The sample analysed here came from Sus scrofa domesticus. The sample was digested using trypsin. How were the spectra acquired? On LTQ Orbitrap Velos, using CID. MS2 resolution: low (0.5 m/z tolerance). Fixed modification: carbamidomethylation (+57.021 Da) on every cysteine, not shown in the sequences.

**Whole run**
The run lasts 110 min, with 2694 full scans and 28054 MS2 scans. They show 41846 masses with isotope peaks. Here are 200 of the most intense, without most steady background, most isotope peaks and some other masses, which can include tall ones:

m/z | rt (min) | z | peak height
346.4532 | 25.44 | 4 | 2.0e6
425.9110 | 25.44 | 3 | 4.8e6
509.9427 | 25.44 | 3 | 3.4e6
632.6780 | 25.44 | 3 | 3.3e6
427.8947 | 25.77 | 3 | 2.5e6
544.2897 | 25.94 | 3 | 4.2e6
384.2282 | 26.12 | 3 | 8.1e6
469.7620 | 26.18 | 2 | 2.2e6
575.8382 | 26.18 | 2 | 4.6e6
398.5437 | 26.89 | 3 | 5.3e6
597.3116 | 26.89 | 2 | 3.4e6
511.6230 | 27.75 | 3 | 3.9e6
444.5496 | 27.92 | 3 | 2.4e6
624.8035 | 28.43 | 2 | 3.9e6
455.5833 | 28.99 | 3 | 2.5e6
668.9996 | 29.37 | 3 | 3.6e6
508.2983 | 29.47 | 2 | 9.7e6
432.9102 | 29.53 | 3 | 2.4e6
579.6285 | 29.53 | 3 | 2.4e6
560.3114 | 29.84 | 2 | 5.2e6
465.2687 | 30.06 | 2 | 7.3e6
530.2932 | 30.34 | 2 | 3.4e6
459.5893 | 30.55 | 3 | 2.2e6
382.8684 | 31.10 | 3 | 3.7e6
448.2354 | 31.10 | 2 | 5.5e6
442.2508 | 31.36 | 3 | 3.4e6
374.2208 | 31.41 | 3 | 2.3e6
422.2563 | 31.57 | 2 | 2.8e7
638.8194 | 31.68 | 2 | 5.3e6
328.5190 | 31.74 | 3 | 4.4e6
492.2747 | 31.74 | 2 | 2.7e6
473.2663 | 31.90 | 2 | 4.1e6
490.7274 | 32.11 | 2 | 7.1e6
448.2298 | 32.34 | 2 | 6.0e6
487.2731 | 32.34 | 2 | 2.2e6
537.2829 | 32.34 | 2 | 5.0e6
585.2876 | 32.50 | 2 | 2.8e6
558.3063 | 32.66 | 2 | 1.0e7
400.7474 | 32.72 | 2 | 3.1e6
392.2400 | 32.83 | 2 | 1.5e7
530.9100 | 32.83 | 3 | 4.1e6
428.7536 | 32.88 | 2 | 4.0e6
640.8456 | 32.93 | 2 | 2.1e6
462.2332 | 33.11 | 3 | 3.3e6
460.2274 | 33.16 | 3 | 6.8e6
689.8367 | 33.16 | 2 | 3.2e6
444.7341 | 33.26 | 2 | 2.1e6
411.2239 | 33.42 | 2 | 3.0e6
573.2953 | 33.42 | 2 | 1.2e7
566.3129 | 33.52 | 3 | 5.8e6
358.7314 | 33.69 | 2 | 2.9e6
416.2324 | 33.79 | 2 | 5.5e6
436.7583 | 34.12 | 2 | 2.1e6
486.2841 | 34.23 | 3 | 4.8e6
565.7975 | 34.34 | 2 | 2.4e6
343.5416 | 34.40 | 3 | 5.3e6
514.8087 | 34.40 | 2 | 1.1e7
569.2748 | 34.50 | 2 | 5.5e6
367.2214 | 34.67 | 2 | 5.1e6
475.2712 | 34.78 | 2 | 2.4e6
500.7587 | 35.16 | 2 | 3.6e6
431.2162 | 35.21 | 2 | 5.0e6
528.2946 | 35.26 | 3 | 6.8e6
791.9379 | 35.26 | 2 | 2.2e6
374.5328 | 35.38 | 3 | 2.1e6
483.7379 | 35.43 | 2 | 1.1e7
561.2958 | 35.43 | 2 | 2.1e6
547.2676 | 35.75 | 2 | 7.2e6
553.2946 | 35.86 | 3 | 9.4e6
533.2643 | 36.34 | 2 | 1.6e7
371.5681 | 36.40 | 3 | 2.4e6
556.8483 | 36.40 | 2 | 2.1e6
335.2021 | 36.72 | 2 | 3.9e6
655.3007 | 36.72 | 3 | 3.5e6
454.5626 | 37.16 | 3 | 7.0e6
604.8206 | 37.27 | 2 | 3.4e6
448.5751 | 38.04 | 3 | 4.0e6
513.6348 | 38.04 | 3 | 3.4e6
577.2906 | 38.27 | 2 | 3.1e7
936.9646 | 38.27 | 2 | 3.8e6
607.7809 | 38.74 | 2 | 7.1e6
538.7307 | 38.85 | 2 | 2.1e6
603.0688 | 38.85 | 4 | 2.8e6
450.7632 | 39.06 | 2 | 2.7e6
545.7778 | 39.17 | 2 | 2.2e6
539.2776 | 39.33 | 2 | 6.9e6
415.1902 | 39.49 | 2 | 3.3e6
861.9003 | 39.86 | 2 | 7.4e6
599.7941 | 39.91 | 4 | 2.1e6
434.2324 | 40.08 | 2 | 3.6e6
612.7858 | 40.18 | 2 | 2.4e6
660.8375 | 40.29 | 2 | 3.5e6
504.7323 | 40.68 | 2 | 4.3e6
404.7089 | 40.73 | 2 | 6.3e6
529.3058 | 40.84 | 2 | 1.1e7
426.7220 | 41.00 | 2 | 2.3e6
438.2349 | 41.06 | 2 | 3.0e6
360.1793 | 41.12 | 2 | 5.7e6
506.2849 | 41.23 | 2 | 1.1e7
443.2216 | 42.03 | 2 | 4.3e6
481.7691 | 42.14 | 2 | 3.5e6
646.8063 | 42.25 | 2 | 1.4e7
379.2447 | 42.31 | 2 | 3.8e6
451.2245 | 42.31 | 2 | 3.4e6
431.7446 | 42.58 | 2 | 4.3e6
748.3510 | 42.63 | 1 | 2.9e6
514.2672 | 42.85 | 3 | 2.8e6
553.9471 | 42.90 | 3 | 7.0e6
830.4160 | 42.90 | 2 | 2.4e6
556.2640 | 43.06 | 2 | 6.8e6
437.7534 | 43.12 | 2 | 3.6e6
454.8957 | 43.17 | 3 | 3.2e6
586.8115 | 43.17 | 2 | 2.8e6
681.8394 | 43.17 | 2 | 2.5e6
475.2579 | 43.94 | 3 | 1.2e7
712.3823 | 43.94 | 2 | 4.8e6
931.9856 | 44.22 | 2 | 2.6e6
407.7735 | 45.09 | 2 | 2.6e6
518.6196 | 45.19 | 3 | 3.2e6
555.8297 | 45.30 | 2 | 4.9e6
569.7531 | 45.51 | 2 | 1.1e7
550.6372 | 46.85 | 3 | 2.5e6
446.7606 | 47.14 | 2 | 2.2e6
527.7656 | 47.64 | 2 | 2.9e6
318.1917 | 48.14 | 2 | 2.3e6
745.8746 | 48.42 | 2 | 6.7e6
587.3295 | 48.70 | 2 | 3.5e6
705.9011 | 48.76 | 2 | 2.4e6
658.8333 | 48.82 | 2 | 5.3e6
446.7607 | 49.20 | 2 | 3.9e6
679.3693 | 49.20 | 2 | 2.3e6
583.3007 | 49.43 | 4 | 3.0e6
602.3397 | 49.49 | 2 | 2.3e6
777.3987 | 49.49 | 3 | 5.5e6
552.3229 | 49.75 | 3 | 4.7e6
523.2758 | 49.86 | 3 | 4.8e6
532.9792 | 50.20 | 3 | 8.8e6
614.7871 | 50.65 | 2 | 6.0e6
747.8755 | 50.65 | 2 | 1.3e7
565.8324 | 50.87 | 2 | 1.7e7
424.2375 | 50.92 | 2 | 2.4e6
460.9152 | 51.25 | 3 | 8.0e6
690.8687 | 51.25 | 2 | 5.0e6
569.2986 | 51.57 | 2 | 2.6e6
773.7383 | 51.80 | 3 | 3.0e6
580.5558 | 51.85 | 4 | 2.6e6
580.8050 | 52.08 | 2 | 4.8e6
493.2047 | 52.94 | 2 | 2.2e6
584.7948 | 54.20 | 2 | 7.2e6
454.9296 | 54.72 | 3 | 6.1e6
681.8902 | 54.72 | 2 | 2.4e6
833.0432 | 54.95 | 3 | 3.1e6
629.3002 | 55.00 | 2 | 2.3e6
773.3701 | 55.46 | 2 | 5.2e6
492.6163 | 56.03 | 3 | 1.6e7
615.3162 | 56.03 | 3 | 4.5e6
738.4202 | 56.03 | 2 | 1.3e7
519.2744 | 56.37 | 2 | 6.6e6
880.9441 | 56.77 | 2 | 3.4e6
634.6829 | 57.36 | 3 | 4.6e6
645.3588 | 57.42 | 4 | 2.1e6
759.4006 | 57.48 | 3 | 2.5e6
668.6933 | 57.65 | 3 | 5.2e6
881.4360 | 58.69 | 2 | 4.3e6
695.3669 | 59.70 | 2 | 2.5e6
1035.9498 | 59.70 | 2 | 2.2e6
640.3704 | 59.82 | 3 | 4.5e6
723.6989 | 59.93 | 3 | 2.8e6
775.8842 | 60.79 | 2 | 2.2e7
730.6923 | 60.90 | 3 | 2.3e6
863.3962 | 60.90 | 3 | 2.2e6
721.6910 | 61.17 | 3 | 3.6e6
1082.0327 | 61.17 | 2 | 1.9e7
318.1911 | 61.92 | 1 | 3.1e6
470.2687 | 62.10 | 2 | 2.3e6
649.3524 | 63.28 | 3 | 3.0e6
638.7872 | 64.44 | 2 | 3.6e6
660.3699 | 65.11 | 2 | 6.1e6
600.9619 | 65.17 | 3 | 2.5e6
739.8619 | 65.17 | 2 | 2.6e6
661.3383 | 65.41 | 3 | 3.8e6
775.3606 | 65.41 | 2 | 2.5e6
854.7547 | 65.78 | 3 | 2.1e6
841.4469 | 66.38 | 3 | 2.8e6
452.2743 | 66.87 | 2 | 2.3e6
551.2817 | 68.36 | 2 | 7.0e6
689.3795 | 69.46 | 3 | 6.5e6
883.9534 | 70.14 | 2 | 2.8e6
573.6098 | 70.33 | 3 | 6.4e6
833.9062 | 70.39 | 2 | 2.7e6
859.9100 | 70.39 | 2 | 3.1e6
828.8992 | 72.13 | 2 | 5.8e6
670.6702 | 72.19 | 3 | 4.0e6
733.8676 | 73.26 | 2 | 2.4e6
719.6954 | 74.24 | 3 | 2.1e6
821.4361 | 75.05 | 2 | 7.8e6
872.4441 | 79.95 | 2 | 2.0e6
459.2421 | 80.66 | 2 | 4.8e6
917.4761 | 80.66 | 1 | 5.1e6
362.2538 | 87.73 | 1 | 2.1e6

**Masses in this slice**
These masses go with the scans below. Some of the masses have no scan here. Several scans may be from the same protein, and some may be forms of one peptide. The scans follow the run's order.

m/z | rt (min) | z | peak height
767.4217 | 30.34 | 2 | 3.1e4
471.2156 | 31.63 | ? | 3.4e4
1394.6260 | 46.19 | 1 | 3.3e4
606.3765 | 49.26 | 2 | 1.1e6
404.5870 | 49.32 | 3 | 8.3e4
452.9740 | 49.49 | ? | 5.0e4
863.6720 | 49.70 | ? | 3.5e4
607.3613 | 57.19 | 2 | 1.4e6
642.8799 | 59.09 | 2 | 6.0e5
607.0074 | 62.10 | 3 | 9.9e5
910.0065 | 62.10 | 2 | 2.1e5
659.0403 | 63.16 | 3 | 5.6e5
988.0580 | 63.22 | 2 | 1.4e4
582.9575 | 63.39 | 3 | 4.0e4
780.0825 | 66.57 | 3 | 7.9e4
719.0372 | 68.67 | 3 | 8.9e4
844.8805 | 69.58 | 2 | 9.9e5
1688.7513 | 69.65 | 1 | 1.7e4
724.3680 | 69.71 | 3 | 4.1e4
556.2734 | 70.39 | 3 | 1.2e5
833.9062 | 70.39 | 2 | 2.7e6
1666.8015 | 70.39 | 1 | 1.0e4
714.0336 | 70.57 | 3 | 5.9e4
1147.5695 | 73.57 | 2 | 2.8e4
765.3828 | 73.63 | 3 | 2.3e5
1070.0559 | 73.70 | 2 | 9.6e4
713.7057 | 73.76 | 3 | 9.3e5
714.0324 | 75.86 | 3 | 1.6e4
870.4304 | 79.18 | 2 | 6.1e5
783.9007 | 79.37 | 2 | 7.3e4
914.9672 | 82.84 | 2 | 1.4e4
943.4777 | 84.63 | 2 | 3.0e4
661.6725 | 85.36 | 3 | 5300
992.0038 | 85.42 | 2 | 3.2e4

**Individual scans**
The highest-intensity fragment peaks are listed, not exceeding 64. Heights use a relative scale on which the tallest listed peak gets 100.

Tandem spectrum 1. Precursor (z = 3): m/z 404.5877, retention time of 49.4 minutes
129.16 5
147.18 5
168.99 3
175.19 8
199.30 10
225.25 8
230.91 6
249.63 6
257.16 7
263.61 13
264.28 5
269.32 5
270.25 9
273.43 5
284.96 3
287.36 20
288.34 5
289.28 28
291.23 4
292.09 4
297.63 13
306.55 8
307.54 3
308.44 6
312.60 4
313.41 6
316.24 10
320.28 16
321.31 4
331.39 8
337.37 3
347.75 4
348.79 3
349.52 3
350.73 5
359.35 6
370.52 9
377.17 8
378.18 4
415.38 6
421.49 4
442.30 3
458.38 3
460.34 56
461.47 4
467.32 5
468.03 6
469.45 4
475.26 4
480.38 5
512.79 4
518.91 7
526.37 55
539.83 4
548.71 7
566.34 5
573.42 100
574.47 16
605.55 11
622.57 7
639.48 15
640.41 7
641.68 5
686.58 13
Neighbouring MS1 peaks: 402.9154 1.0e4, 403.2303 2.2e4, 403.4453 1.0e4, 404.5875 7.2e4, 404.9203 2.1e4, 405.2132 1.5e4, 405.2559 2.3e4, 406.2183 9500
Peak annotations: 147.18 y1 +K, 331.39 y3 +AL, 460.34 y4 +E, 573.42 y5 +I, 287.36 y5++, 686.58 y6 +L, 270.25 b2 +RL, 526.37 b4 +QQ, 263.61 b4++, 639.48 b5 +L, 320.28 b5++, 377.17 b6++ +I, 442.30 y4-H2O, 461.47 y4 13C, 574.47 y5 13C, 640.41 b5 13C
Candidate sequences:
1. RLQQLIEALK (very high)
Protein: Acrosin (ACR, P08001)

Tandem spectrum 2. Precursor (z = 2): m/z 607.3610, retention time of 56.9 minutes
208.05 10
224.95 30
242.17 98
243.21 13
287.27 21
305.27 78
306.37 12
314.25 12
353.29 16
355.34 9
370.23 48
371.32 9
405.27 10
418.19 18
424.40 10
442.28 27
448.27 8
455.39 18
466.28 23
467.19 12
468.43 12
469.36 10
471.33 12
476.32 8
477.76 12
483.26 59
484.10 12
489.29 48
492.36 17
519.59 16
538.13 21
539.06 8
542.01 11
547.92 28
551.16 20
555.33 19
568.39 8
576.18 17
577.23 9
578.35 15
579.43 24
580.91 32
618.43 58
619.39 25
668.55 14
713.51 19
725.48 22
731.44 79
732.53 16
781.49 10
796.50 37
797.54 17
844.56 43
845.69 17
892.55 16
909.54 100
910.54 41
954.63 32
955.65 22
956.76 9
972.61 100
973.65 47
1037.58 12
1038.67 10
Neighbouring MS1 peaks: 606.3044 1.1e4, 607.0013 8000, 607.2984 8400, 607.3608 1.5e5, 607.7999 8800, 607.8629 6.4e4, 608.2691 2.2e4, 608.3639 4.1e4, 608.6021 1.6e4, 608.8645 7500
Peak annotations: 305.27 y3 +KGT, 418.19 y4 +L, 489.29 y5 +A, 618.43 y6 +E, 731.44 y7 +I, 844.56 y8 +L, 972.61 y9 +Q, 242.17 b2 +LQ, 370.23 b3 +Q, 483.26 b4 +L, 725.48 b6 +IE, 796.50 b7 +A, 909.54 b8 +L, 1037.58 b9 +K, 471.33 y5-H2O, 353.29 b3-NH3, 466.28 b4-NH3, 578.35 b5-H2O, 579.43 b5-NH3, 892.55 b8-NH3, 455.39 a4, 568.39 a5, 371.32 b3 13C, 484.10 b4 13C, 619.39 y6 13C, 732.53 y7 13C, 797.54 b7 13C, 845.69 y8 13C, 910.54 b8 13C, 973.65 y9 13C
Candidate sequences:
1. LQQLIEALKGT (very high)
Protein: Acrosin (ACR, P08001)

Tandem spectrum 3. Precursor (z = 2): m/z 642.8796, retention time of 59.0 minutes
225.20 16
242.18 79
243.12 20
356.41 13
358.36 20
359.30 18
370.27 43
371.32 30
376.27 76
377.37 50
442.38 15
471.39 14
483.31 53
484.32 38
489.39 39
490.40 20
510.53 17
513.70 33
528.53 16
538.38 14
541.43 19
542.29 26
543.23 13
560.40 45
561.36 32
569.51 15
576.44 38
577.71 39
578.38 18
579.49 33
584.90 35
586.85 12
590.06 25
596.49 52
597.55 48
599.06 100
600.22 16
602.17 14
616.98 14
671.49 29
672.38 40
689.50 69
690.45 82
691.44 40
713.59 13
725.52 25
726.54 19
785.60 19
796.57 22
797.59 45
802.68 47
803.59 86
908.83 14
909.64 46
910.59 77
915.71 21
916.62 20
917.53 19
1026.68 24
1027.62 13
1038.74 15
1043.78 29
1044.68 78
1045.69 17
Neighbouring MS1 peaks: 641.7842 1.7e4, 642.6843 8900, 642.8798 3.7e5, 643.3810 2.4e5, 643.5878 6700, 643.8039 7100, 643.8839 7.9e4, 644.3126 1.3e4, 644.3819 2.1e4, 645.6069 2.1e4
Against scan 2, this peptide measures about 71.04 Da heavier. Recurring here: that scan's b2, b3, b4, b6, b7 and b8. Moved by the same mass: that scan's y3 to 376.27 (y4 here), y4 to 489.39 (y5 here), y5 to 560.40 (y6 here), y6 to 689.50 (y7 here), y7 to 802.68 (y8 here).
Peak annotations: 376.27 y4, 489.39 y5 +L, 560.40 y6 +A, 689.50 y7 +E, 802.68 y8 +I, 915.71 y9 +L, 1043.78 y10 +Q, 242.18 b2 +LQ, 370.27 b3 +Q, 483.31 b4 +L, 596.49 b5 +I, 725.52 b6 +E, 796.57 b7 +A, 909.64 b8 +L, 471.39 y5-H2O, 671.49 y7-H2O, 1026.68 y10-NH3, 225.20 b2-NH3, 578.38 b5-H2O, 1027.62 y10-NH3 13C
Candidate sequences:
1. LQQLIEALKGTA (very high)
Protein: Acrosin (ACR, P08001)

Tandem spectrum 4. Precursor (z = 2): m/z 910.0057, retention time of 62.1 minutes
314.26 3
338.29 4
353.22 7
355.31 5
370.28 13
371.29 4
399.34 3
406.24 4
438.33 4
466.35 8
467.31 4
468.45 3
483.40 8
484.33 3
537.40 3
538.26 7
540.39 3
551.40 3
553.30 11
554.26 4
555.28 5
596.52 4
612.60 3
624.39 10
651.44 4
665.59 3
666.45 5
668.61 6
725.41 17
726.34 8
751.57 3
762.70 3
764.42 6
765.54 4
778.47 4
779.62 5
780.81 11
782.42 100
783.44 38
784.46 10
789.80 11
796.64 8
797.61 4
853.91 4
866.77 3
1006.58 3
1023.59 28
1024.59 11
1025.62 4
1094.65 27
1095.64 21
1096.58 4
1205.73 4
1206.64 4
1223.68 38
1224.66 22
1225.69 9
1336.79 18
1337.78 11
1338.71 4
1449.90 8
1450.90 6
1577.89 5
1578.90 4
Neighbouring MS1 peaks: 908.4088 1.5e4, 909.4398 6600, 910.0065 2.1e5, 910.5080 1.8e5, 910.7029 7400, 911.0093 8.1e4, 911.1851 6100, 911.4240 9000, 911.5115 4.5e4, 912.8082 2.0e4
Relative to scan 3, the neutral mass is about 534.25 Da heavier. The peaks in common include scan 3's b3, b4, b5 and b7. Moved by the same mass: that scan's y5 to 1023.59 (y10 here), y6 to 1094.65 (y11 here), y7 to 1223.68 (y12 here), y8 to 1336.79 (y13 here), y9 to 1449.90 (y14 here).
Peak annotations: 406.24 y4, 553.30 y5 +F, 624.39 y6 +A, 782.42 y8 +GT, 1023.59 y10 +LK, 1094.65 y11 +A, 1223.68 y12 +E, 612.60 y12++, 1336.79 y13 +I, 1449.90 y14 +L, 1577.89 y15 +Q, 789.80 y15++, 370.28 b3 +LQQ, 483.40 b4 +L, 596.52 b5 +I, 796.64 b7 +EA, 764.42 y8-H2O, 1006.58 y10-NH3, 1205.73 y12-H2O, 353.22 b3-NH3, 466.35 b4-NH3, 778.47 b7-H2O, 779.62 b7-NH3, 725.41 y7 or b6, 371.29 b3 13C, 484.33 b4 13C, 554.26 y5 13C, 765.54 y8-H2O 13C, 783.44 y8 13C, 797.61 b7 13C, 1024.59 y10 13C, 1095.64 y11 13C, 1224.66 y12 13C, 1337.78 y13 13C, 1450.90 y14 13C, 1578.90 y15 13C
Candidate sequences:
1. LQQLIEALKGTAFSSGR (very high)
Protein: Acrosin (ACR, P08001)

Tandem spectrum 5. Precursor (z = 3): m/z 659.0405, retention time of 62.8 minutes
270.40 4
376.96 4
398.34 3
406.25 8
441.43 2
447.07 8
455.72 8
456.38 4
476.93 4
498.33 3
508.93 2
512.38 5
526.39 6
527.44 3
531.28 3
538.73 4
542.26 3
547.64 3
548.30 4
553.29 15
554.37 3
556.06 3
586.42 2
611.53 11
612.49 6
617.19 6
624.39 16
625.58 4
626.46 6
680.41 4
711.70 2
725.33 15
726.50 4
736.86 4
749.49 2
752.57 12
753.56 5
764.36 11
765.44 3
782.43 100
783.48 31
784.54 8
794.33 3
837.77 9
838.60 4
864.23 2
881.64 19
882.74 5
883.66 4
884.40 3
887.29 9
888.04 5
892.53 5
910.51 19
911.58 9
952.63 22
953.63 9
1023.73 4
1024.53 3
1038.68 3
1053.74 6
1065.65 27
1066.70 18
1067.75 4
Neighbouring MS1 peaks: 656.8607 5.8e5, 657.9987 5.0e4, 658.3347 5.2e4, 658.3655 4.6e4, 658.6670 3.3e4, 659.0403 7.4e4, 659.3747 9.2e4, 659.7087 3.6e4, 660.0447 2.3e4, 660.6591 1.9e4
Compared with scan 4, this peptide measures about 156.10 Da heavier. The peaks in common include that scan's y4, y5, y6, y8 and y10. Moved by the same mass: scan 4's b3 to 526.39 (b4 here), b5 to 752.57 (b6 here), b7 to 952.63 (b8 here).
Peak annotations: 406.25 y4, 553.29 y5 +F, 624.39 y6 +A, 725.33 y7 +T, 782.43 y8 +G, 910.51 y9 +K, 1023.73 y10 +L, 512.38 y10++, 398.34 b3 +RLQ, 526.39 b4 +Q, 752.57 b6 +LI, 881.64 b7 +E, 952.63 b8 +A, 1065.65 b9 +L, 764.36 y8-H2O, 611.53 a5, 554.37 y5 13C, 625.58 y6 13C, 726.50 y7 13C, 753.56 b6 13C, 783.48 y8 13C, 882.74 b7 13C, 911.58 y9 13C, 953.63 b8 13C, 1066.70 b9 13C
Candidate sequences:
1. RLQQLIEALKGTAFSSGR (very high)
Protein: Acrosin (ACR, P08001)

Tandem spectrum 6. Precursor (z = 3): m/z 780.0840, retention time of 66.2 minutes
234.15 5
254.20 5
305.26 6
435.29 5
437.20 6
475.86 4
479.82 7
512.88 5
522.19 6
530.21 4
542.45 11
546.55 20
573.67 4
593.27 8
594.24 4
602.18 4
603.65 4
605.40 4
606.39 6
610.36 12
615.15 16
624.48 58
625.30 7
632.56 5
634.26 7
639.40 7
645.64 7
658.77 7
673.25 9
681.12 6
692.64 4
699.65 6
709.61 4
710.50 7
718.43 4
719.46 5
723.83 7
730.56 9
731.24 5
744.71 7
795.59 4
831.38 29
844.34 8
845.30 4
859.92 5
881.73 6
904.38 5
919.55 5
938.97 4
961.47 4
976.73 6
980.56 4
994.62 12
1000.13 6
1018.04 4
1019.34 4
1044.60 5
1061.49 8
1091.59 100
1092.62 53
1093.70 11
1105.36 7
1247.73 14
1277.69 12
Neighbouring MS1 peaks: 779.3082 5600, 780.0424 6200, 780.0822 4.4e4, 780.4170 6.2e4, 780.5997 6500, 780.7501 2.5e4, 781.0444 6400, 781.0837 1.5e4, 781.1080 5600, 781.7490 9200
Peak annotations: 234.15 y2 +SK, 718.43 y6, 831.38 y7 +L, 994.62 y8 +Y, 1091.59 y9 +P, 546.55 y9++, 1277.69 y10 +W, 639.40 y10++, 1061.49 b10, 1247.73 b11 +W, 624.48 b11++, 673.25 b12++ +P, 435.29 b4-H2O, 615.15 b11-H2O++, 1092.62 y9 13C
Candidate sequences:
1. AKRPGVYTSTWPYLNWIASK (high)
Protein: Acrosin (ACR, P08001)

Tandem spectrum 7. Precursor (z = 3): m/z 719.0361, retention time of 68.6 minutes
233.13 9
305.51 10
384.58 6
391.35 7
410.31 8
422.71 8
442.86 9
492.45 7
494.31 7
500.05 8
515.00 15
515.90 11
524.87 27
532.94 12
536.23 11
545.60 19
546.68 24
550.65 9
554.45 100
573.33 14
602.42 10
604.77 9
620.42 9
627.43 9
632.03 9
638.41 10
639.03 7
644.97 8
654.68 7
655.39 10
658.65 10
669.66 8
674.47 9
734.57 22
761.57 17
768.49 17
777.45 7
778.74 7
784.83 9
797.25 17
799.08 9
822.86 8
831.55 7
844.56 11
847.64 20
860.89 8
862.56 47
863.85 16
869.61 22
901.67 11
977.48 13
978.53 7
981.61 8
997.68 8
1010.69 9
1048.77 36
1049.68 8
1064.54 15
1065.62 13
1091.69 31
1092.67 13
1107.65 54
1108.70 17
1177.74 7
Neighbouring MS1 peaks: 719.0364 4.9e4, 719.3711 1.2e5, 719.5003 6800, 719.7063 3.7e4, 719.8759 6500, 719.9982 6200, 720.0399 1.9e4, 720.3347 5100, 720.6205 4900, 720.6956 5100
Peak annotations: 620.42 y5, 734.57 y6 +N, 847.64 y7 +L, 1010.69 y8 +Y, 1107.65 y9 +P, 554.45 y9++, 410.31 b4, 674.47 b6 +YT, 761.57 b7 +S, 862.56 b8 +T, 1048.77 b9 +W, 524.87 b9++, 768.49 b13++, 869.61 b14++ +W[Oxidation], 844.56 b8-H2O, 573.33 b10++ or b5, 1049.68 b9 13C, 1108.70 y9 13C
Candidate sequences:
1. RPGVYTSTWPYLNW[Oxidation]IASK (high)
Protein: Acrosin (ACR, P08001)

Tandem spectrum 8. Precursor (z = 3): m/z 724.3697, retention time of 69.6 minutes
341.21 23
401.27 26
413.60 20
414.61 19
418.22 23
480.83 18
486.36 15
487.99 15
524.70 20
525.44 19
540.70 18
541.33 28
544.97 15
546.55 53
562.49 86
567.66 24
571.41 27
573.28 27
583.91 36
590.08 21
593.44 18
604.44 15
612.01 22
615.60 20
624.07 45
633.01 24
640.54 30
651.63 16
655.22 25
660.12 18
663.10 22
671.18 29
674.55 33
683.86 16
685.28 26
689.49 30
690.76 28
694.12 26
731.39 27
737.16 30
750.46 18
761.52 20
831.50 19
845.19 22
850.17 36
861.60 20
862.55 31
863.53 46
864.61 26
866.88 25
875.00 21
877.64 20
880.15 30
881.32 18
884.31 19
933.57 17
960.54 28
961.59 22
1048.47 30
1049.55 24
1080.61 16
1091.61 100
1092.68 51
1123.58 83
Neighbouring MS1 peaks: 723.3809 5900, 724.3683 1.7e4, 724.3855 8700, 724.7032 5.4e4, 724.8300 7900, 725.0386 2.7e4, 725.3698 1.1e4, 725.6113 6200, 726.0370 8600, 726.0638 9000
Compared with scan 7, this peptide measures about 16.00 Da heavier. The peaks in common include that scan's b6, b7, b8, b9 and b9++. Shifted by that mass, divided by the ion's charge: that scan's b14++ to 877.64, y6 to 750.46, y7 to 863.53, y9 to 1123.58, y9++ to 562.49.
Peak annotations: 418.22 y4, 750.46 y6 +NW[Dioxidation], 863.53 y7 +L, 1123.58 y9 +PY, 562.49 y9++, 674.55 b6, 761.52 b7 +S, 862.55 b8 +T, 1048.47 b9 +W, 524.70 b9++, 877.64 b14++, 401.27 y4-NH3, 573.28 b5 or b10++, 655.22 b11++ or y10++, 864.61 y7 13C, 1049.55 b9 13C
Candidate sequences:
1. RPGVYTSTWPYLNW[Dioxidation]IASK (low)
2. RPGVYTSTW[Dioxidation]PYLNWIASK (very low)
Protein: Acrosin (ACR, P08001), if the peptide is right

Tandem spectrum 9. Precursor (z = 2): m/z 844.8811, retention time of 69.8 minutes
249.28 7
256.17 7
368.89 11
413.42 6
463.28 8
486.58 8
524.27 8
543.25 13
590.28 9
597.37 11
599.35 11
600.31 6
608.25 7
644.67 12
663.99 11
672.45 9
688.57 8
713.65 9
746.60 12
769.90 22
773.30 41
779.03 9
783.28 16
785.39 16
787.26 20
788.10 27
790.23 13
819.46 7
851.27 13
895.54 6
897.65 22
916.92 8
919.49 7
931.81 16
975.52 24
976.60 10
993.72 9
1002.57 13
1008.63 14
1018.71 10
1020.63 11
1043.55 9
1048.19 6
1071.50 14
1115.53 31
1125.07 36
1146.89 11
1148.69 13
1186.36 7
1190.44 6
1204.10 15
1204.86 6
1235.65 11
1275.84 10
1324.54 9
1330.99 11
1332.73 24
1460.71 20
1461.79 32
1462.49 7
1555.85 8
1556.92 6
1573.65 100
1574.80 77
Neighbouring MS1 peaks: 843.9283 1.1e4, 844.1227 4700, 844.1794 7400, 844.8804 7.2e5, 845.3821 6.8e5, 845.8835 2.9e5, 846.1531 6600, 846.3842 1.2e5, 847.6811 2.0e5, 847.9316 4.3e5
Peak annotations: 599.35 y5, 1275.84 y11, 543.25 b4, 773.30 b6 +TE, 975.52 b8 +TT, 1460.71 b12, 1573.65 b13 +L, 1555.85 b13-H2O, 976.60 b8 13C, 1556.92 b13-H2O 13C, 1574.80 b13 13C
Candidate sequences:
1. SYYETETTDLQELP (very high)
Protein: Acrosin (ACR, P08001)

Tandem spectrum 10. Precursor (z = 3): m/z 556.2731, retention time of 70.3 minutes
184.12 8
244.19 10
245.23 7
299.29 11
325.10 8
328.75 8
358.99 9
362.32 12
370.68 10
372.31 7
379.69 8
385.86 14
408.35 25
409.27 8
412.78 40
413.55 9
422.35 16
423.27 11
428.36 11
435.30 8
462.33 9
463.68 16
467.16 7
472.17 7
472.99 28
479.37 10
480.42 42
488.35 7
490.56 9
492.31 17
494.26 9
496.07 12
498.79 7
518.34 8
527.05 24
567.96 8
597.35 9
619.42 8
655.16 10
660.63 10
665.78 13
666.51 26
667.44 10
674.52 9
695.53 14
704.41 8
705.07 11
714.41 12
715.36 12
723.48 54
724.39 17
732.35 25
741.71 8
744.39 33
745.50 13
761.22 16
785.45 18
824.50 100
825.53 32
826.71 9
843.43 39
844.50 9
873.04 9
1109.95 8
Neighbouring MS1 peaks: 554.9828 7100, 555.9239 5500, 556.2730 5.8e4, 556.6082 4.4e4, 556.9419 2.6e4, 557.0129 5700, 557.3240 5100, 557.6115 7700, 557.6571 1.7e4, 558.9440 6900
Peak annotations: 480.42 y4, 666.51 y5 +W, 723.48 y6 +G, 362.32 y6++, 824.50 y7 +T, 412.78 y7++, 744.39 b6, 843.43 b7 +V, 422.35 b7++, 472.99 b8++ +T, 704.41 b12++, 761.22 b13++ +L, 492.31 b9-H2O++, 695.53 b12-H2O++, 462.33 y8++ or y4-H2O, 667.44 y5 13C, 724.39 y6 13C, 745.50 b6 13C, 825.53 y7 13C, 844.50 b7 13C
Candidate sequences:
1. APQTCWVTGWGYLK (very high)
Protein: Acrosin (ACR, P08001)

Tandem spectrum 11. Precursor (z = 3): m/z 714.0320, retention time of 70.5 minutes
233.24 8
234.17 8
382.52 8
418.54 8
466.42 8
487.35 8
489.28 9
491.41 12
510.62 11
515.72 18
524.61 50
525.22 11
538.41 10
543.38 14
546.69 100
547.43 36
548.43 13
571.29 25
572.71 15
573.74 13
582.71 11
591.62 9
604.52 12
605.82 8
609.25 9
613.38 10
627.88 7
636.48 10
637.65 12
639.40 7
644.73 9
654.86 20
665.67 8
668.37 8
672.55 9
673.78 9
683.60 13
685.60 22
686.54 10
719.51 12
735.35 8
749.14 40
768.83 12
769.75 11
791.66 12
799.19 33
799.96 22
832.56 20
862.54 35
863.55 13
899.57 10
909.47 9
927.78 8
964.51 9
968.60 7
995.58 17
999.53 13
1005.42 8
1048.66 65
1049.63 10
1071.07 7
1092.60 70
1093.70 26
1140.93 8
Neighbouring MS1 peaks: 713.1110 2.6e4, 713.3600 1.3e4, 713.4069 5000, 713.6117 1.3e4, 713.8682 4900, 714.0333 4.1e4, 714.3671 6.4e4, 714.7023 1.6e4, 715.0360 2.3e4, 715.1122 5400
Relative to scan 7, this peptide measures about 15.01 Da lighter. Recurring here: that scan's b8, b9, b9++ and b13++. Shifted by that mass, divided by the ion's charge: that scan's y6 to 719.51, y7 to 832.56, y8 to 995.58, y9 to 1092.60, y9++ to 546.69.
Peak annotations: 234.17 y2 +SK, 604.52 y5 +WIA, 719.51 y6 +N[Deamidated], 832.56 y7 +L, 995.58 y8 +Y, 1092.60 y9 +P, 546.69 y9++, 862.54 b8, 1048.66 b9 +W, 524.61 b9++, 654.86 b11++ +PY, 768.83 b13++ +LN[Deamidated], 863.55 b8 13C, 1049.63 b9 13C, 1093.70 y9 13C
Candidate sequences:
1. RPGVYTSTWPYLN[Deamidated]WIASK (very high)
Protein: Acrosin (ACR, P08001)

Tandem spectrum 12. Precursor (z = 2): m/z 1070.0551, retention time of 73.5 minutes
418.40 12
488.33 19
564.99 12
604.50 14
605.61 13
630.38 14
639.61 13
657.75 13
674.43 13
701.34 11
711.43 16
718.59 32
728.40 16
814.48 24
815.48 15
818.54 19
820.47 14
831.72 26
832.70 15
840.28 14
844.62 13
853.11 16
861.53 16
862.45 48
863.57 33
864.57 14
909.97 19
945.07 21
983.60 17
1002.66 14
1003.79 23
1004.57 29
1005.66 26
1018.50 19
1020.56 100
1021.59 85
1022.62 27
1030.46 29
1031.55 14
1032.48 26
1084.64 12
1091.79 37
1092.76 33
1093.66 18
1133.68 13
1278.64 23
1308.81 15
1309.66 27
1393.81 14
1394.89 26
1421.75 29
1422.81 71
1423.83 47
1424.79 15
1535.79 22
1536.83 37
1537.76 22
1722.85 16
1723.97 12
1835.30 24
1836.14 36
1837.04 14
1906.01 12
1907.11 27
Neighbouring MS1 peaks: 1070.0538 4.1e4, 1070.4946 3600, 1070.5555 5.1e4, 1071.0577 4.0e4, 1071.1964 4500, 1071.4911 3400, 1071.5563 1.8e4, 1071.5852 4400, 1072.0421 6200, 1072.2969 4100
Compared with scan 7, this peptide measures about 15.99 Da lighter. The peaks in common include that scan's b6 and b8. Shifted by that mass: scan 7's y5 to 604.50, y6 to 718.59, y7 to 831.72, y9 to 1091.79.
Peak annotations: 418.40 y4, 604.50 y5 +W, 718.59 y6 +N, 831.72 y7 +L, 1091.79 y9 +PY, 639.61 y10++ +W, 674.43 b6, 862.45 b8 +ST, 1308.81 b11 +WPY, 1421.75 b12 +L, 1535.79 b13 +N, 1835.30 b15 +WI, 1906.01 b16 +A, 844.62 b8-H2O, 832.70 y7 13C, 863.57 b8 13C
Candidate sequences:
1. RPGVYTSTWPYLNWIASK (very high)
Protein: Acrosin (ACR, P08001)

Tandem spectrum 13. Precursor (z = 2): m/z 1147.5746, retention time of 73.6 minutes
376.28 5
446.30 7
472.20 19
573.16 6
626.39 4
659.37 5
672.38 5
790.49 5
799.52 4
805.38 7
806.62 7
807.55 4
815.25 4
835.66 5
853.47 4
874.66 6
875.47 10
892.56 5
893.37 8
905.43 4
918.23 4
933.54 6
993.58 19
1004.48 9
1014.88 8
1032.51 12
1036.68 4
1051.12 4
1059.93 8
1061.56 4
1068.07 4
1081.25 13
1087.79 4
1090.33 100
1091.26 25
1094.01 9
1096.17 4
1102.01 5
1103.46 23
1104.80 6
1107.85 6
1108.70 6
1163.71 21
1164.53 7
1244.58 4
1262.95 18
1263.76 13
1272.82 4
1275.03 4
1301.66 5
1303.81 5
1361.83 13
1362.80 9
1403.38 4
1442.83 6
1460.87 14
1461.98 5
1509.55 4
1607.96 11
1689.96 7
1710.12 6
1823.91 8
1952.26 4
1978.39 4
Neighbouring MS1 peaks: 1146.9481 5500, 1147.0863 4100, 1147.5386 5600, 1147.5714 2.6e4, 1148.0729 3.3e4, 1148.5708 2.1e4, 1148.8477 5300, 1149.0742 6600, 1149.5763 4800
Peak annotations: 805.38 y7, 892.56 y8 +S, 993.58 y9 +T, 1163.71 y11 +GI, 1361.83 y13 +VV, 1460.87 y14 +V, 1607.96 y15 +F, 1090.33 y20++, 472.20 b4, 933.54 b8, 1032.51 b9 +V, 1301.66 b12 +VGI, 446.30 y4-NH3, 875.47 y8-NH3, 1442.83 y14-H2O, 1081.25 y20-H2O++, 659.37 a6, 806.62 a7, 1004.48 a9, 1164.53 y11 13C, 1362.80 y13 13C
Candidate sequences:
1. DRAENTFVVVGITSWGVGCAR (very high)
Protein: Acrosin (ACR, P08001)

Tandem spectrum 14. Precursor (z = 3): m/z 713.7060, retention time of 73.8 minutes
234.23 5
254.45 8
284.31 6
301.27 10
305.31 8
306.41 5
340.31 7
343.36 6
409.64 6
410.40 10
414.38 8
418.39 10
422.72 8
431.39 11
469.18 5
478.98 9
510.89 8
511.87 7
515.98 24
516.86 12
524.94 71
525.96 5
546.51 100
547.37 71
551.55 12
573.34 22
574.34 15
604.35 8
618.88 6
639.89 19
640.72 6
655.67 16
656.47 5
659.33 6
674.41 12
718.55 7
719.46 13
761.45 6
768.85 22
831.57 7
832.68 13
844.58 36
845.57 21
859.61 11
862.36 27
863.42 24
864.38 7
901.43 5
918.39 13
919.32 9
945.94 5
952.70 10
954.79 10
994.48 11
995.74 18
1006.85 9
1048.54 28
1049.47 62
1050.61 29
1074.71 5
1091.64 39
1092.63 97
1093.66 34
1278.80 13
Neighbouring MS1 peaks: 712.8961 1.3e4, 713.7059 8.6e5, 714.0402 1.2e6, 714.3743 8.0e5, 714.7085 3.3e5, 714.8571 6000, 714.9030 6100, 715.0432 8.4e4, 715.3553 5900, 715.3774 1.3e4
Same neutral mass as scan 12, at another charge and at about the same time. Shared peaks include that scan's b6, b8, y4, y5, y6, y7 and y9.
Peak annotations: 234.23 y2 +SK, 305.31 y3 +A, 418.39 y4 +I, 604.35 y5 +W, 718.55 y6 +N, 831.57 y7 +L, 994.48 y8 +Y, 1091.64 y9 +P, 546.51 y9++, 410.40 b4, 674.41 b6 +YT, 761.45 b7 +S, 862.36 b8 +T, 1048.54 b9 +W, 524.94 b9++, 768.85 b13++, 918.39 b15++ +WI, 844.58 b8-H2O, 515.98 b9-H2O++, 573.34 b5 or b10++, 845.57 b8-H2O 13C
Candidate sequences:
1. RPGVYTSTWPYLNWIASK (very high)
Protein: Acrosin (ACR, P08001)

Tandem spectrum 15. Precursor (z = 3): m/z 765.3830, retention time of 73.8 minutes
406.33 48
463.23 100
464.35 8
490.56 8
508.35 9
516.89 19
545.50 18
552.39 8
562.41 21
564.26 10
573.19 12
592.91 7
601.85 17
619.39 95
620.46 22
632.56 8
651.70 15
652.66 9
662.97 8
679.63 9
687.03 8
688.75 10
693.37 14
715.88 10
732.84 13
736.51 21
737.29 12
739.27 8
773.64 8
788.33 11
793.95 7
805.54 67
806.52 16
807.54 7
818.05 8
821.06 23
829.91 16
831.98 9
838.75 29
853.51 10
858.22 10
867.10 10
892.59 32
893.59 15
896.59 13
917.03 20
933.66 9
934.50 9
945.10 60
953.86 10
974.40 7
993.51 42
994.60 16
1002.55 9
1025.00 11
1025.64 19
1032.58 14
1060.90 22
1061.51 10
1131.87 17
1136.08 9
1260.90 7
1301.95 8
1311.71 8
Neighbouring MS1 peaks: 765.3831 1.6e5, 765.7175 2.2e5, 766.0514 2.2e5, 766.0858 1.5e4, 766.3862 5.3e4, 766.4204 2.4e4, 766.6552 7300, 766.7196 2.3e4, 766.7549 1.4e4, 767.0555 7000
The same neutral mass as scan 13, at another charge and at about the same time. The peaks in common include scan 13's b8, b9, b12, y7, y8 and y9.
Peak annotations: 406.33 y3 +CAR, 463.23 y4 +G, 562.41 y5 +V, 619.39 y6 +G, 805.54 y7 +W, 892.59 y8 +S, 993.51 y9 +T, 933.66 b8, 1032.58 b9 +V, 516.89 b9++, 1301.95 b12 +VGI, 651.70 b12++, 838.75 b15++ +TSW, 867.10 b16++ +G, 945.10 b18++ +VG, 1025.00 b19++ +C, 1060.90 b20++ +A, 736.51 b14-H2O++, 858.22 b16-H2O++, 464.35 y4 13C, 620.46 y6 13C, 893.59 y8 13C, 994.60 y9 13C
Candidate sequences:
1. DRAENTFVVVGITSWGVGCAR (very high)
Protein: Acrosin (ACR, P08001)

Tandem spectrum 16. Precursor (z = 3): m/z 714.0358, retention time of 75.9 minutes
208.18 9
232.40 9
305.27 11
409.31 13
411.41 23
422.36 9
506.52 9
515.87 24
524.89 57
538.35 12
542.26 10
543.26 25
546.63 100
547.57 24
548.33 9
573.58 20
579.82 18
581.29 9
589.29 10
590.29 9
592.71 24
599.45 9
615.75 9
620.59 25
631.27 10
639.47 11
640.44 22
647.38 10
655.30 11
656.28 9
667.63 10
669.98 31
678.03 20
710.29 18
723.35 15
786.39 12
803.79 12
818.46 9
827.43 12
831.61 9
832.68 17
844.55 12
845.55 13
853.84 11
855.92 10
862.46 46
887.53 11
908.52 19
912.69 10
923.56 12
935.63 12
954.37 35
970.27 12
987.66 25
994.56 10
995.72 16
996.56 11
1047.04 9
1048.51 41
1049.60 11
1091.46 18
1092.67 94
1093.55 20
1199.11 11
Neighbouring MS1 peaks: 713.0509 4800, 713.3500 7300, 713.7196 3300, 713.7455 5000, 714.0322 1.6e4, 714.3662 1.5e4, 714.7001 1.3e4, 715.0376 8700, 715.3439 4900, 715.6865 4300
Same precursor as scan 11, but 5 min later. Recurring here: scan 11's b9, b9++, b11++, y7, y8, y9 and y9++.
Peak annotations: 305.27 y3 +ASK, 832.68 y7, 995.72 y8 +Y, 1092.67 y9 +P, 546.63 y9++, 1048.51 b9, 524.89 b9++, 655.30 b11++ +PY, 954.37 b16++, 844.55 b8-H2O, 845.55 b8-NH3, 573.58 b10++ or b5, 996.56 y8 13C, 1049.60 b9 13C, 1093.55 y9 13C
Candidate sequences:
1. RPGVYTSTWPYLN[Deamidated]WIASK (moderate)
2. RPGVYTSTWPYLNWIASK as its M+1 isotope (very low)
Protein: Acrosin (ACR, P08001), if the peptide is right

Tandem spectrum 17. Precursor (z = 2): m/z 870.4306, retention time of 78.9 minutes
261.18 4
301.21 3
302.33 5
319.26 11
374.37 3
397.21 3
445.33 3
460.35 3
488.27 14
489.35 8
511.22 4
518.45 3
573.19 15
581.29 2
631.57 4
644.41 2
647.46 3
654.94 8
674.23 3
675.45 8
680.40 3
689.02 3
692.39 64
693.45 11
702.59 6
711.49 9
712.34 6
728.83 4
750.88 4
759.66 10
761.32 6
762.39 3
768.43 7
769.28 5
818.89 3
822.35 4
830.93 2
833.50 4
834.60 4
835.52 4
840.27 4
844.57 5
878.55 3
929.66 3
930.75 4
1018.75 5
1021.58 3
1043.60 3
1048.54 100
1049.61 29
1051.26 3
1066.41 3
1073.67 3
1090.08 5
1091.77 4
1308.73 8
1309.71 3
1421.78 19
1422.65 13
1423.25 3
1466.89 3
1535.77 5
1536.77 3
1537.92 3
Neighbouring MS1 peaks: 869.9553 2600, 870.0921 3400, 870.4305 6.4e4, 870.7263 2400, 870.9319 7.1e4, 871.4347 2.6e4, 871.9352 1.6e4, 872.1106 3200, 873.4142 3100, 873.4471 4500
Relative to scan 12, the neutral mass is about 399.25 Da lighter. The peaks in common include scan 12's b11, b12 and b13. Moved by the same mass: that scan's y6 to 319.26 (y2 here), y9 to 692.39 (y5 here).
Peak annotations: 319.26 y2 +NW, 692.39 y5 +PYL, 878.55 y6 +W, 761.32 b7, 1048.54 b9 +TW, 1308.73 b11 +PY, 654.94 b11++, 1421.78 b12 +L, 711.49 b12++, 1535.77 b13 +N, 301.21 y2-H2O, 675.45 y5-NH3, 844.57 b8-H2O, 573.19 b5 or b10++, 693.45 y5 13C, 762.39 b7 13C, 1049.61 b9 13C, 1309.71 b11 13C, 1422.65 b12 13C, 1536.77 b13 13C
Candidate sequences:
1. RPGVYTSTWPYLNW (very high)
Protein: Acrosin (ACR, P08001)

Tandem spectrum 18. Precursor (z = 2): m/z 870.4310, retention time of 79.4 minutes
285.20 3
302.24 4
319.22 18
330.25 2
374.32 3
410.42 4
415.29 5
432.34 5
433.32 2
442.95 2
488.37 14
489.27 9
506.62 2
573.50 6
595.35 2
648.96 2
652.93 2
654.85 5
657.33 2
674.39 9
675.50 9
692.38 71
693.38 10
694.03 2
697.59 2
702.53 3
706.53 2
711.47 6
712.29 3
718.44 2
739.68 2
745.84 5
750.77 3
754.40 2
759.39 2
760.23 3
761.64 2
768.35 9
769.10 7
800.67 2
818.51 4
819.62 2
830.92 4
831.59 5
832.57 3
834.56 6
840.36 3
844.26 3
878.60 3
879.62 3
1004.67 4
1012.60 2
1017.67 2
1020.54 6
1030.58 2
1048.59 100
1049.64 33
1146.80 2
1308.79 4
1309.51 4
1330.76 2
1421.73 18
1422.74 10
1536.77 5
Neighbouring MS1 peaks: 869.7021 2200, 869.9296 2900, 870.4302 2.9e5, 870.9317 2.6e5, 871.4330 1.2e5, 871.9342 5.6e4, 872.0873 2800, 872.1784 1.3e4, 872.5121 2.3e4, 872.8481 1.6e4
Same precursor as scan 17. Recurring here: that scan's b9, b11, b12, b12++, y2, y5 and y6.
Peak annotations: 319.22 y2 +NW, 432.34 y3 +L, 595.35 y4 +Y, 692.38 y5 +P, 878.60 y6 +W, 410.42 b4, 674.39 b6 +YT, 1048.59 b9 +STW, 1308.79 b11 +PY, 1421.73 b12 +L, 711.47 b12++, 768.35 b13++ +N, 302.24 y2-NH3, 415.29 y3-NH3, 675.50 y5-NH3, 657.33 b6-NH3, 1030.58 b9-H2O, 834.56 a8, 1020.54 a9, 693.38 y5 13C, 1049.64 b9 13C, 1422.74 b12 13C
Candidate sequences:
1. RPGVYTSTWPYLNW (very high)
Protein: Acrosin (ACR, P08001)

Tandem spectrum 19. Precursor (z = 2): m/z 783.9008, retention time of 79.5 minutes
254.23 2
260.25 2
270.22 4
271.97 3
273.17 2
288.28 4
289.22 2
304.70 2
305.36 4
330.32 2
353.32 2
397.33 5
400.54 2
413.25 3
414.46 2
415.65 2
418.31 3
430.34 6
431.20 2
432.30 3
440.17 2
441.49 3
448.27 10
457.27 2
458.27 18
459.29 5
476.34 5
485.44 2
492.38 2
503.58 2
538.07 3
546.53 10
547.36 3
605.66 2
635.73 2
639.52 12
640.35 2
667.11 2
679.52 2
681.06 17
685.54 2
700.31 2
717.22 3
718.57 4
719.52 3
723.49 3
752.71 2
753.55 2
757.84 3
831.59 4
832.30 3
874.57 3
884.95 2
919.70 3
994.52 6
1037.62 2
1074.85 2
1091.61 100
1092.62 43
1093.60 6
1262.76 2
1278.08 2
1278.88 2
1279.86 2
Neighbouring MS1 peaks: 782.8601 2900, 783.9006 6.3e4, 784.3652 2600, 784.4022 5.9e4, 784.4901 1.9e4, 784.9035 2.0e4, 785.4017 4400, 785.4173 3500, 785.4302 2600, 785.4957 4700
Against scan 12, this peptide measures about 572.31 Da lighter. Shared peaks include that scan's y4, y9 and y10++. Shifted by that mass: scan 12's b15 to 1262.76 (b10 here).
Peak annotations: 305.36 y3 +ASK, 418.31 y4 +I, 994.52 y8, 1091.61 y9 +P, 546.53 y9++, 639.52 y10++ +W, 476.34 b4, 1262.76 b10, 288.28 y3-NH3, 681.06 y11-H2O++, 458.27 b4-H2O, 448.27 a4, 459.29 b4-H2O 13C, 1092.62 y9 13C
Candidate sequences:
1. TSTWPYLNWIASK (very high)
Protein: Acrosin (ACR, P08001)

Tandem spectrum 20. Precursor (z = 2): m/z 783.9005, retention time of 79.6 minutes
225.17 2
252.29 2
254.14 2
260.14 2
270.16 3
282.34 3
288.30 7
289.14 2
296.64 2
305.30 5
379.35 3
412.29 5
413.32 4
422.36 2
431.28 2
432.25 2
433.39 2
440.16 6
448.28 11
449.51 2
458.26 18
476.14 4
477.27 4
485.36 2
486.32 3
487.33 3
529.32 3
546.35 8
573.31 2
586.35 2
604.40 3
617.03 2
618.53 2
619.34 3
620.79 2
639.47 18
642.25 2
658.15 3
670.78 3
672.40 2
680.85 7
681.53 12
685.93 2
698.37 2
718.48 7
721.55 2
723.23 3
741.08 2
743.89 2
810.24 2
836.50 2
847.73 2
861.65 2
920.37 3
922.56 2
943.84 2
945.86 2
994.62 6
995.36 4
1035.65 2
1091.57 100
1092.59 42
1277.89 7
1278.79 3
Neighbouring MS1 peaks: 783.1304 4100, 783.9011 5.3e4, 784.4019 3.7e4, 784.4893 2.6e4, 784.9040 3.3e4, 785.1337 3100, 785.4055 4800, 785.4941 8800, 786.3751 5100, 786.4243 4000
The same precursor as scan 19 and at about the same time. Recurring here: that scan's b4, y3, y8, y9, y9++ and y10++.
Peak annotations: 305.30 y3 +ASK, 604.40 y5 +WI, 994.62 y8 +YLN, 1091.57 y9 +P, 546.35 y9++, 1277.89 y10 +W, 639.47 y10++, 476.14 b4, 288.30 y3-NH3, 458.26 b4-H2O, 448.28 a4, 1092.59 y9 13C, 1278.79 y10 13C
Candidate sequences:
1. TSTWPYLNWIASK (very high)
Protein: Acrosin (ACR, P08001)

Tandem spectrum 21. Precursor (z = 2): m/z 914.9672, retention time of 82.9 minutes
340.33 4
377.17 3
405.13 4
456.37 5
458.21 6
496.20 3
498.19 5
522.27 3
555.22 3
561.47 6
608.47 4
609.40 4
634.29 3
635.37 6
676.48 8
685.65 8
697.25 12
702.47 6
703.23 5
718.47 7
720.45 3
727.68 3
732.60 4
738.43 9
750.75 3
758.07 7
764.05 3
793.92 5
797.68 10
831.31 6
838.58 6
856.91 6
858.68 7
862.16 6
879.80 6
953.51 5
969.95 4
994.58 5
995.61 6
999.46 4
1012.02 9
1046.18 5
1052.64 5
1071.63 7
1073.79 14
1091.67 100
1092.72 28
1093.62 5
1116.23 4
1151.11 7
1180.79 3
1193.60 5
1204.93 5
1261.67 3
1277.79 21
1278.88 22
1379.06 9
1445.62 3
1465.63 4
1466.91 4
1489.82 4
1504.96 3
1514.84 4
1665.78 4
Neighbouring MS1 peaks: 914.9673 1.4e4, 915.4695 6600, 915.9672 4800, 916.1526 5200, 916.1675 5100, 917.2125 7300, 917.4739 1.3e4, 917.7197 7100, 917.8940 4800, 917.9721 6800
Against scan 19, the neutral mass is about 262.13 Da heavier. The peaks in common include that scan's y8 and y9. Shifted by that mass: that scan's b4 to 738.43 (b6 here).
Peak annotations: 718.47 y6, 994.58 y8 +YL, 1091.67 y9 +P, 1277.79 y10 +W, 738.43 b6, 1073.79 y9-H2O, 720.45 b6-H2O, 1665.78 b14-NH3, 1092.72 y9 13C
Candidate sequences:
1. VYTSTWPYLNWIASK (very high)
Protein: Acrosin (ACR, P08001)

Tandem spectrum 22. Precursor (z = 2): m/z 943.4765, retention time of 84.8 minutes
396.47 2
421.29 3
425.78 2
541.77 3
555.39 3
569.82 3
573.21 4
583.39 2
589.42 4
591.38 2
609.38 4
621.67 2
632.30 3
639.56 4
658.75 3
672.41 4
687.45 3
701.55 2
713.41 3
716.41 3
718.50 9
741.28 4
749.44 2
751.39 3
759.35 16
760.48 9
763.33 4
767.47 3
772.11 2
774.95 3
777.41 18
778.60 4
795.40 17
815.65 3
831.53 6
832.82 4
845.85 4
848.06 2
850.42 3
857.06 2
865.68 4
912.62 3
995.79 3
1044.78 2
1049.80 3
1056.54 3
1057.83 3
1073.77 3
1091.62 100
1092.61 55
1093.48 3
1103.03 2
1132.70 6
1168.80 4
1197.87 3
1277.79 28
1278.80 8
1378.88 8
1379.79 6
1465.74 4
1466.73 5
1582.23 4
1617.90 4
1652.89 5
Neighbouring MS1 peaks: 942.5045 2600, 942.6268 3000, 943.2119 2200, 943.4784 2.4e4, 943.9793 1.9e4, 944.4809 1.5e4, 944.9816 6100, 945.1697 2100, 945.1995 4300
Relative to scan 21, this peptide measures about 57.02 Da heavier. Shared peaks include that scan's y6, y9 and y10. Shifted by that mass: scan 21's b6 to 795.40 (b7 here).
Peak annotations: 718.50 y6, 831.53 y7 +L, 1091.62 y9 +PY, 1277.79 y10 +W, 639.56 y10++, 1378.88 y11 +T, 1465.74 y12 +S, 865.68 y14++ +YT, 421.29 b4, 609.38 b6 +ST, 795.40 b7 +W, 1652.89 b14, 591.38 b6-H2O, 777.41 b7-H2O, 767.47 a7, 778.60 b7-H2O 13C, 1092.61 y9 13C, 1278.80 y10 13C, 1379.79 y11 13C
Candidate sequences:
1. GVYTSTWPYLNWIASK (very high)
Protein: Acrosin (ACR, P08001)

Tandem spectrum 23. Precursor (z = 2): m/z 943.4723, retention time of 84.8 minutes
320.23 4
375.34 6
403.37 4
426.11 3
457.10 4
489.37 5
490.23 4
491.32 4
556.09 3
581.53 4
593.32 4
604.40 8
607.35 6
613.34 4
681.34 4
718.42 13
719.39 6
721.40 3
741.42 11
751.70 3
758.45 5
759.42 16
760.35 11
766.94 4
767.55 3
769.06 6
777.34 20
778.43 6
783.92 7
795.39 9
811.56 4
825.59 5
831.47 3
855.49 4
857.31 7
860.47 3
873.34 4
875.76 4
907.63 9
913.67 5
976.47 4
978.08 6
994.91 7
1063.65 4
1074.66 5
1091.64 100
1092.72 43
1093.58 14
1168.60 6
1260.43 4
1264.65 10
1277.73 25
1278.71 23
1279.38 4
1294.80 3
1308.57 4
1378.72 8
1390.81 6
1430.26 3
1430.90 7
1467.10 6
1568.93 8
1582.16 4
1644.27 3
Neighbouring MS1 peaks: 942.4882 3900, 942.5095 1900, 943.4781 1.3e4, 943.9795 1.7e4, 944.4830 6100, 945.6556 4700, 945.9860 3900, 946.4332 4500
Same precursor as scan 22 and at about the same time. Recurring here: that scan's b7, y6, y7, y9, y10 and y11.
Peak annotations: 604.40 y5, 718.42 y6 +N, 831.47 y7 +L, 1091.64 y9 +PY, 1277.73 y10 +W, 1378.72 y11 +T, 783.92 y13++ +TS, 320.23 b3 +GVY, 795.39 b7, 1168.60 b10 +PYL, 976.47 y8-H2O, 1074.66 y9-NH3, 403.37 b4-H2O, 777.34 b7-H2O, 1264.65 b11-H2O, 767.55 a7, 719.39 y6 13C, 778.43 b7-H2O 13C, 1092.72 y9 13C, 1278.71 y10 13C
Candidate sequences:
1. GVYTSTWPYLNWIASK (high)
Protein: Acrosin (ACR, P08001)

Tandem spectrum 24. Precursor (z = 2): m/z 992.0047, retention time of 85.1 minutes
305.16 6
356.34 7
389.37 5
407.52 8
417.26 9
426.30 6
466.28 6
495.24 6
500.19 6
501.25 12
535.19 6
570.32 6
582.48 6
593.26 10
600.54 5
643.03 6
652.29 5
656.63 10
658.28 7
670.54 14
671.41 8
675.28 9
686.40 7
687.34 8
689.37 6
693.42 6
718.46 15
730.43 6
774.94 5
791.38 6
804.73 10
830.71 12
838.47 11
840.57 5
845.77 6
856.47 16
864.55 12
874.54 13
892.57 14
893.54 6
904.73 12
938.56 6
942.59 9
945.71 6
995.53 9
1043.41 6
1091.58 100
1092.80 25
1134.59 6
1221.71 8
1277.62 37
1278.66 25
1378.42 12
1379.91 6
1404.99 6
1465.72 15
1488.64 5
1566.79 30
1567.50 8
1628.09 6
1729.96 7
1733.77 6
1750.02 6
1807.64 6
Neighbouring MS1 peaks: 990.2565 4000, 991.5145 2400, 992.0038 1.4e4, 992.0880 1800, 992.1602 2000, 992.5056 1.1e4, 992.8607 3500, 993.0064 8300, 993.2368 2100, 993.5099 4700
Relative to scan 22, this peptide measures about 97.06 Da heavier. Recurring here: that scan's y6, y9, y10 and y12. Moved by the same mass: scan 22's b7 to 892.57 (b8 here), b14 to 1750.02 (b15 here).
Peak annotations: 305.16 y3 +ASK, 718.46 y6 +NWI, 1091.58 y9 +PYL, 1277.62 y10 +W, 1465.72 y12 +ST, 1566.79 y13 +T, 1729.96 y14 +Y, 417.26 b4, 892.57 b8, 1750.02 b15, 774.94 y13-H2O++, 856.47 y14-H2O++, 500.19 b5-H2O, 501.25 b5-NH3, 874.54 b8-H2O, 1134.59 b10-H2O, 893.54 b8 13C, 1278.66 y10 13C
Candidate sequences:
1. PGVYTSTWPYLNWIASK (very high)
Protein: Acrosin (ACR, P08001)

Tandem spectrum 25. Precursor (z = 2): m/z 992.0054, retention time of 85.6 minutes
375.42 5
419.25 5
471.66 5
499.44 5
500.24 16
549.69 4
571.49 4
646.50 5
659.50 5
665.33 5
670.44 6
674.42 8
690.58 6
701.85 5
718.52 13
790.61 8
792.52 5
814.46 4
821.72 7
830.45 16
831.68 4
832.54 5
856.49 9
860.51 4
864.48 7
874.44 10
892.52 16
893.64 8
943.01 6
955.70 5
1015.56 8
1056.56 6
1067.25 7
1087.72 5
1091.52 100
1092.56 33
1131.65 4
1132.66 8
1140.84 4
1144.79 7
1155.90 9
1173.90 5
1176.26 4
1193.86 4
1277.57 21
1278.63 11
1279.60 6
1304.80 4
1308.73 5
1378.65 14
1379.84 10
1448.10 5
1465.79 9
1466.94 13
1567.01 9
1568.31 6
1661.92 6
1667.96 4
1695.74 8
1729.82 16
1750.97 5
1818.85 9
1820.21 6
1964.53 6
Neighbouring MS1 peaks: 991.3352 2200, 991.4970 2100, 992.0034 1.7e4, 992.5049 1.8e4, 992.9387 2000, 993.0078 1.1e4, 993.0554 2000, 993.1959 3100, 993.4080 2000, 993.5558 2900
Same precursor as scan 24 and at about the same time. Shared peaks include that scan's b8, y6, y9, y10, y12, y13 and y14.
Peak annotations: 718.52 y6, 1091.52 y9 +PYL, 1277.57 y10 +W, 1378.65 y11 +T, 1465.79 y12 +S, 1567.01 y13 +T, 1729.82 y14 +Y, 892.52 b8, 814.46 y7-NH3, 856.49 y14-H2O++, 500.24 b5-H2O, 874.44 b8-H2O, 1661.92 b14-NH3, 1818.85 b16-H2O, 864.48 a8, 893.64 b8 13C, 1092.56 y9 13C, 1278.63 y10 13C
Candidate sequences:
1. PGVYTSTWPYLNWIASK (very high)
Protein: Acrosin (ACR, P08001)

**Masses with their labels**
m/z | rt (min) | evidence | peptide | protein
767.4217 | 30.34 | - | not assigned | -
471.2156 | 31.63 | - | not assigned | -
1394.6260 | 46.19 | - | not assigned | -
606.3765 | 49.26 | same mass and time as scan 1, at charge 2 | RLQQLIEALK | ACR
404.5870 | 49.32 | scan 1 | RLQQLIEALK | ACR
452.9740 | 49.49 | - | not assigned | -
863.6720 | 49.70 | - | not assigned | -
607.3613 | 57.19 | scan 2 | LQQLIEALKGT | ACR
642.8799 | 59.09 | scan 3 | LQQLIEALKGTA | ACR
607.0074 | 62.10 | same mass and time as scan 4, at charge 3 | LQQLIEALKGTAFSSGR | ACR
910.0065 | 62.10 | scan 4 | LQQLIEALKGTAFSSGR | ACR
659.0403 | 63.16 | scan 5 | RLQQLIEALKGTAFSSGR | ACR
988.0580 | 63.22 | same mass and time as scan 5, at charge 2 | RLQQLIEALKGTAFSSGR | ACR
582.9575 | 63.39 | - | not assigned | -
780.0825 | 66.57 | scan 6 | AKRPGVYTSTWPYLNWIASK | ACR
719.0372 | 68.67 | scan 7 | RPGVYTSTWPYLNW[Oxidation]IASK | ACR
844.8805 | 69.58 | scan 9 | SYYETETTDLQELP | ACR
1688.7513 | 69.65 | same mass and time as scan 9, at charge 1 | SYYETETTDLQELP | ACR
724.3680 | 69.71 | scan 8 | RPGVYTSTWPYLNW[Dioxidation]IASK (uncertain) | ACR, if the peptide is right
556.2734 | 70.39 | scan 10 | APQTCWVTGWGYLK | ACR
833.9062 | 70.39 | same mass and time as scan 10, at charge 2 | APQTCWVTGWGYLK | ACR
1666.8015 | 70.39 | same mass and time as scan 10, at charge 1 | APQTCWVTGWGYLK | ACR
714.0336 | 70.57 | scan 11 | RPGVYTSTWPYLN[Deamidated]WIASK | ACR
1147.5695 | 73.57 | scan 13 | DRAENTFVVVGITSWGVGCAR | ACR
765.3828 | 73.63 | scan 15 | DRAENTFVVVGITSWGVGCAR | ACR
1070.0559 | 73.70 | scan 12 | RPGVYTSTWPYLNWIASK | ACR
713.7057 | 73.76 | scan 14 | RPGVYTSTWPYLNWIASK | ACR
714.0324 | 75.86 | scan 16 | RPGVYTSTWPYLN[Deamidated]WIASK (uncertain) | ACR, if the peptide is right
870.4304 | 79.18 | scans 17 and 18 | RPGVYTSTWPYLNW | ACR
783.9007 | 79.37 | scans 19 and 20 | TSTWPYLNWIASK | ACR
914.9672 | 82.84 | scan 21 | VYTSTWPYLNWIASK | ACR
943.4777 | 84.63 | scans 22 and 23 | GVYTSTWPYLNWIASK | ACR
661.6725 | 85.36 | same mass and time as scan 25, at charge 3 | PGVYTSTWPYLNWIASK | ACR
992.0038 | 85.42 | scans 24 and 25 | PGVYTSTWPYLNWIASK | ACR

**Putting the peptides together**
- Scans 1, 2, 3, 4, 5, 6, 7, 9, 10, 11, 12, 13, 14, 15, 17, 18, 19, 20, 21, 22, 23, 24 and 25: 15 peptides of Acrosin (ACR, P08001). These scans cover residues 171-184, 246-286 and 382-413 of its 415 residues. Scans 8 and 16 may belong here too.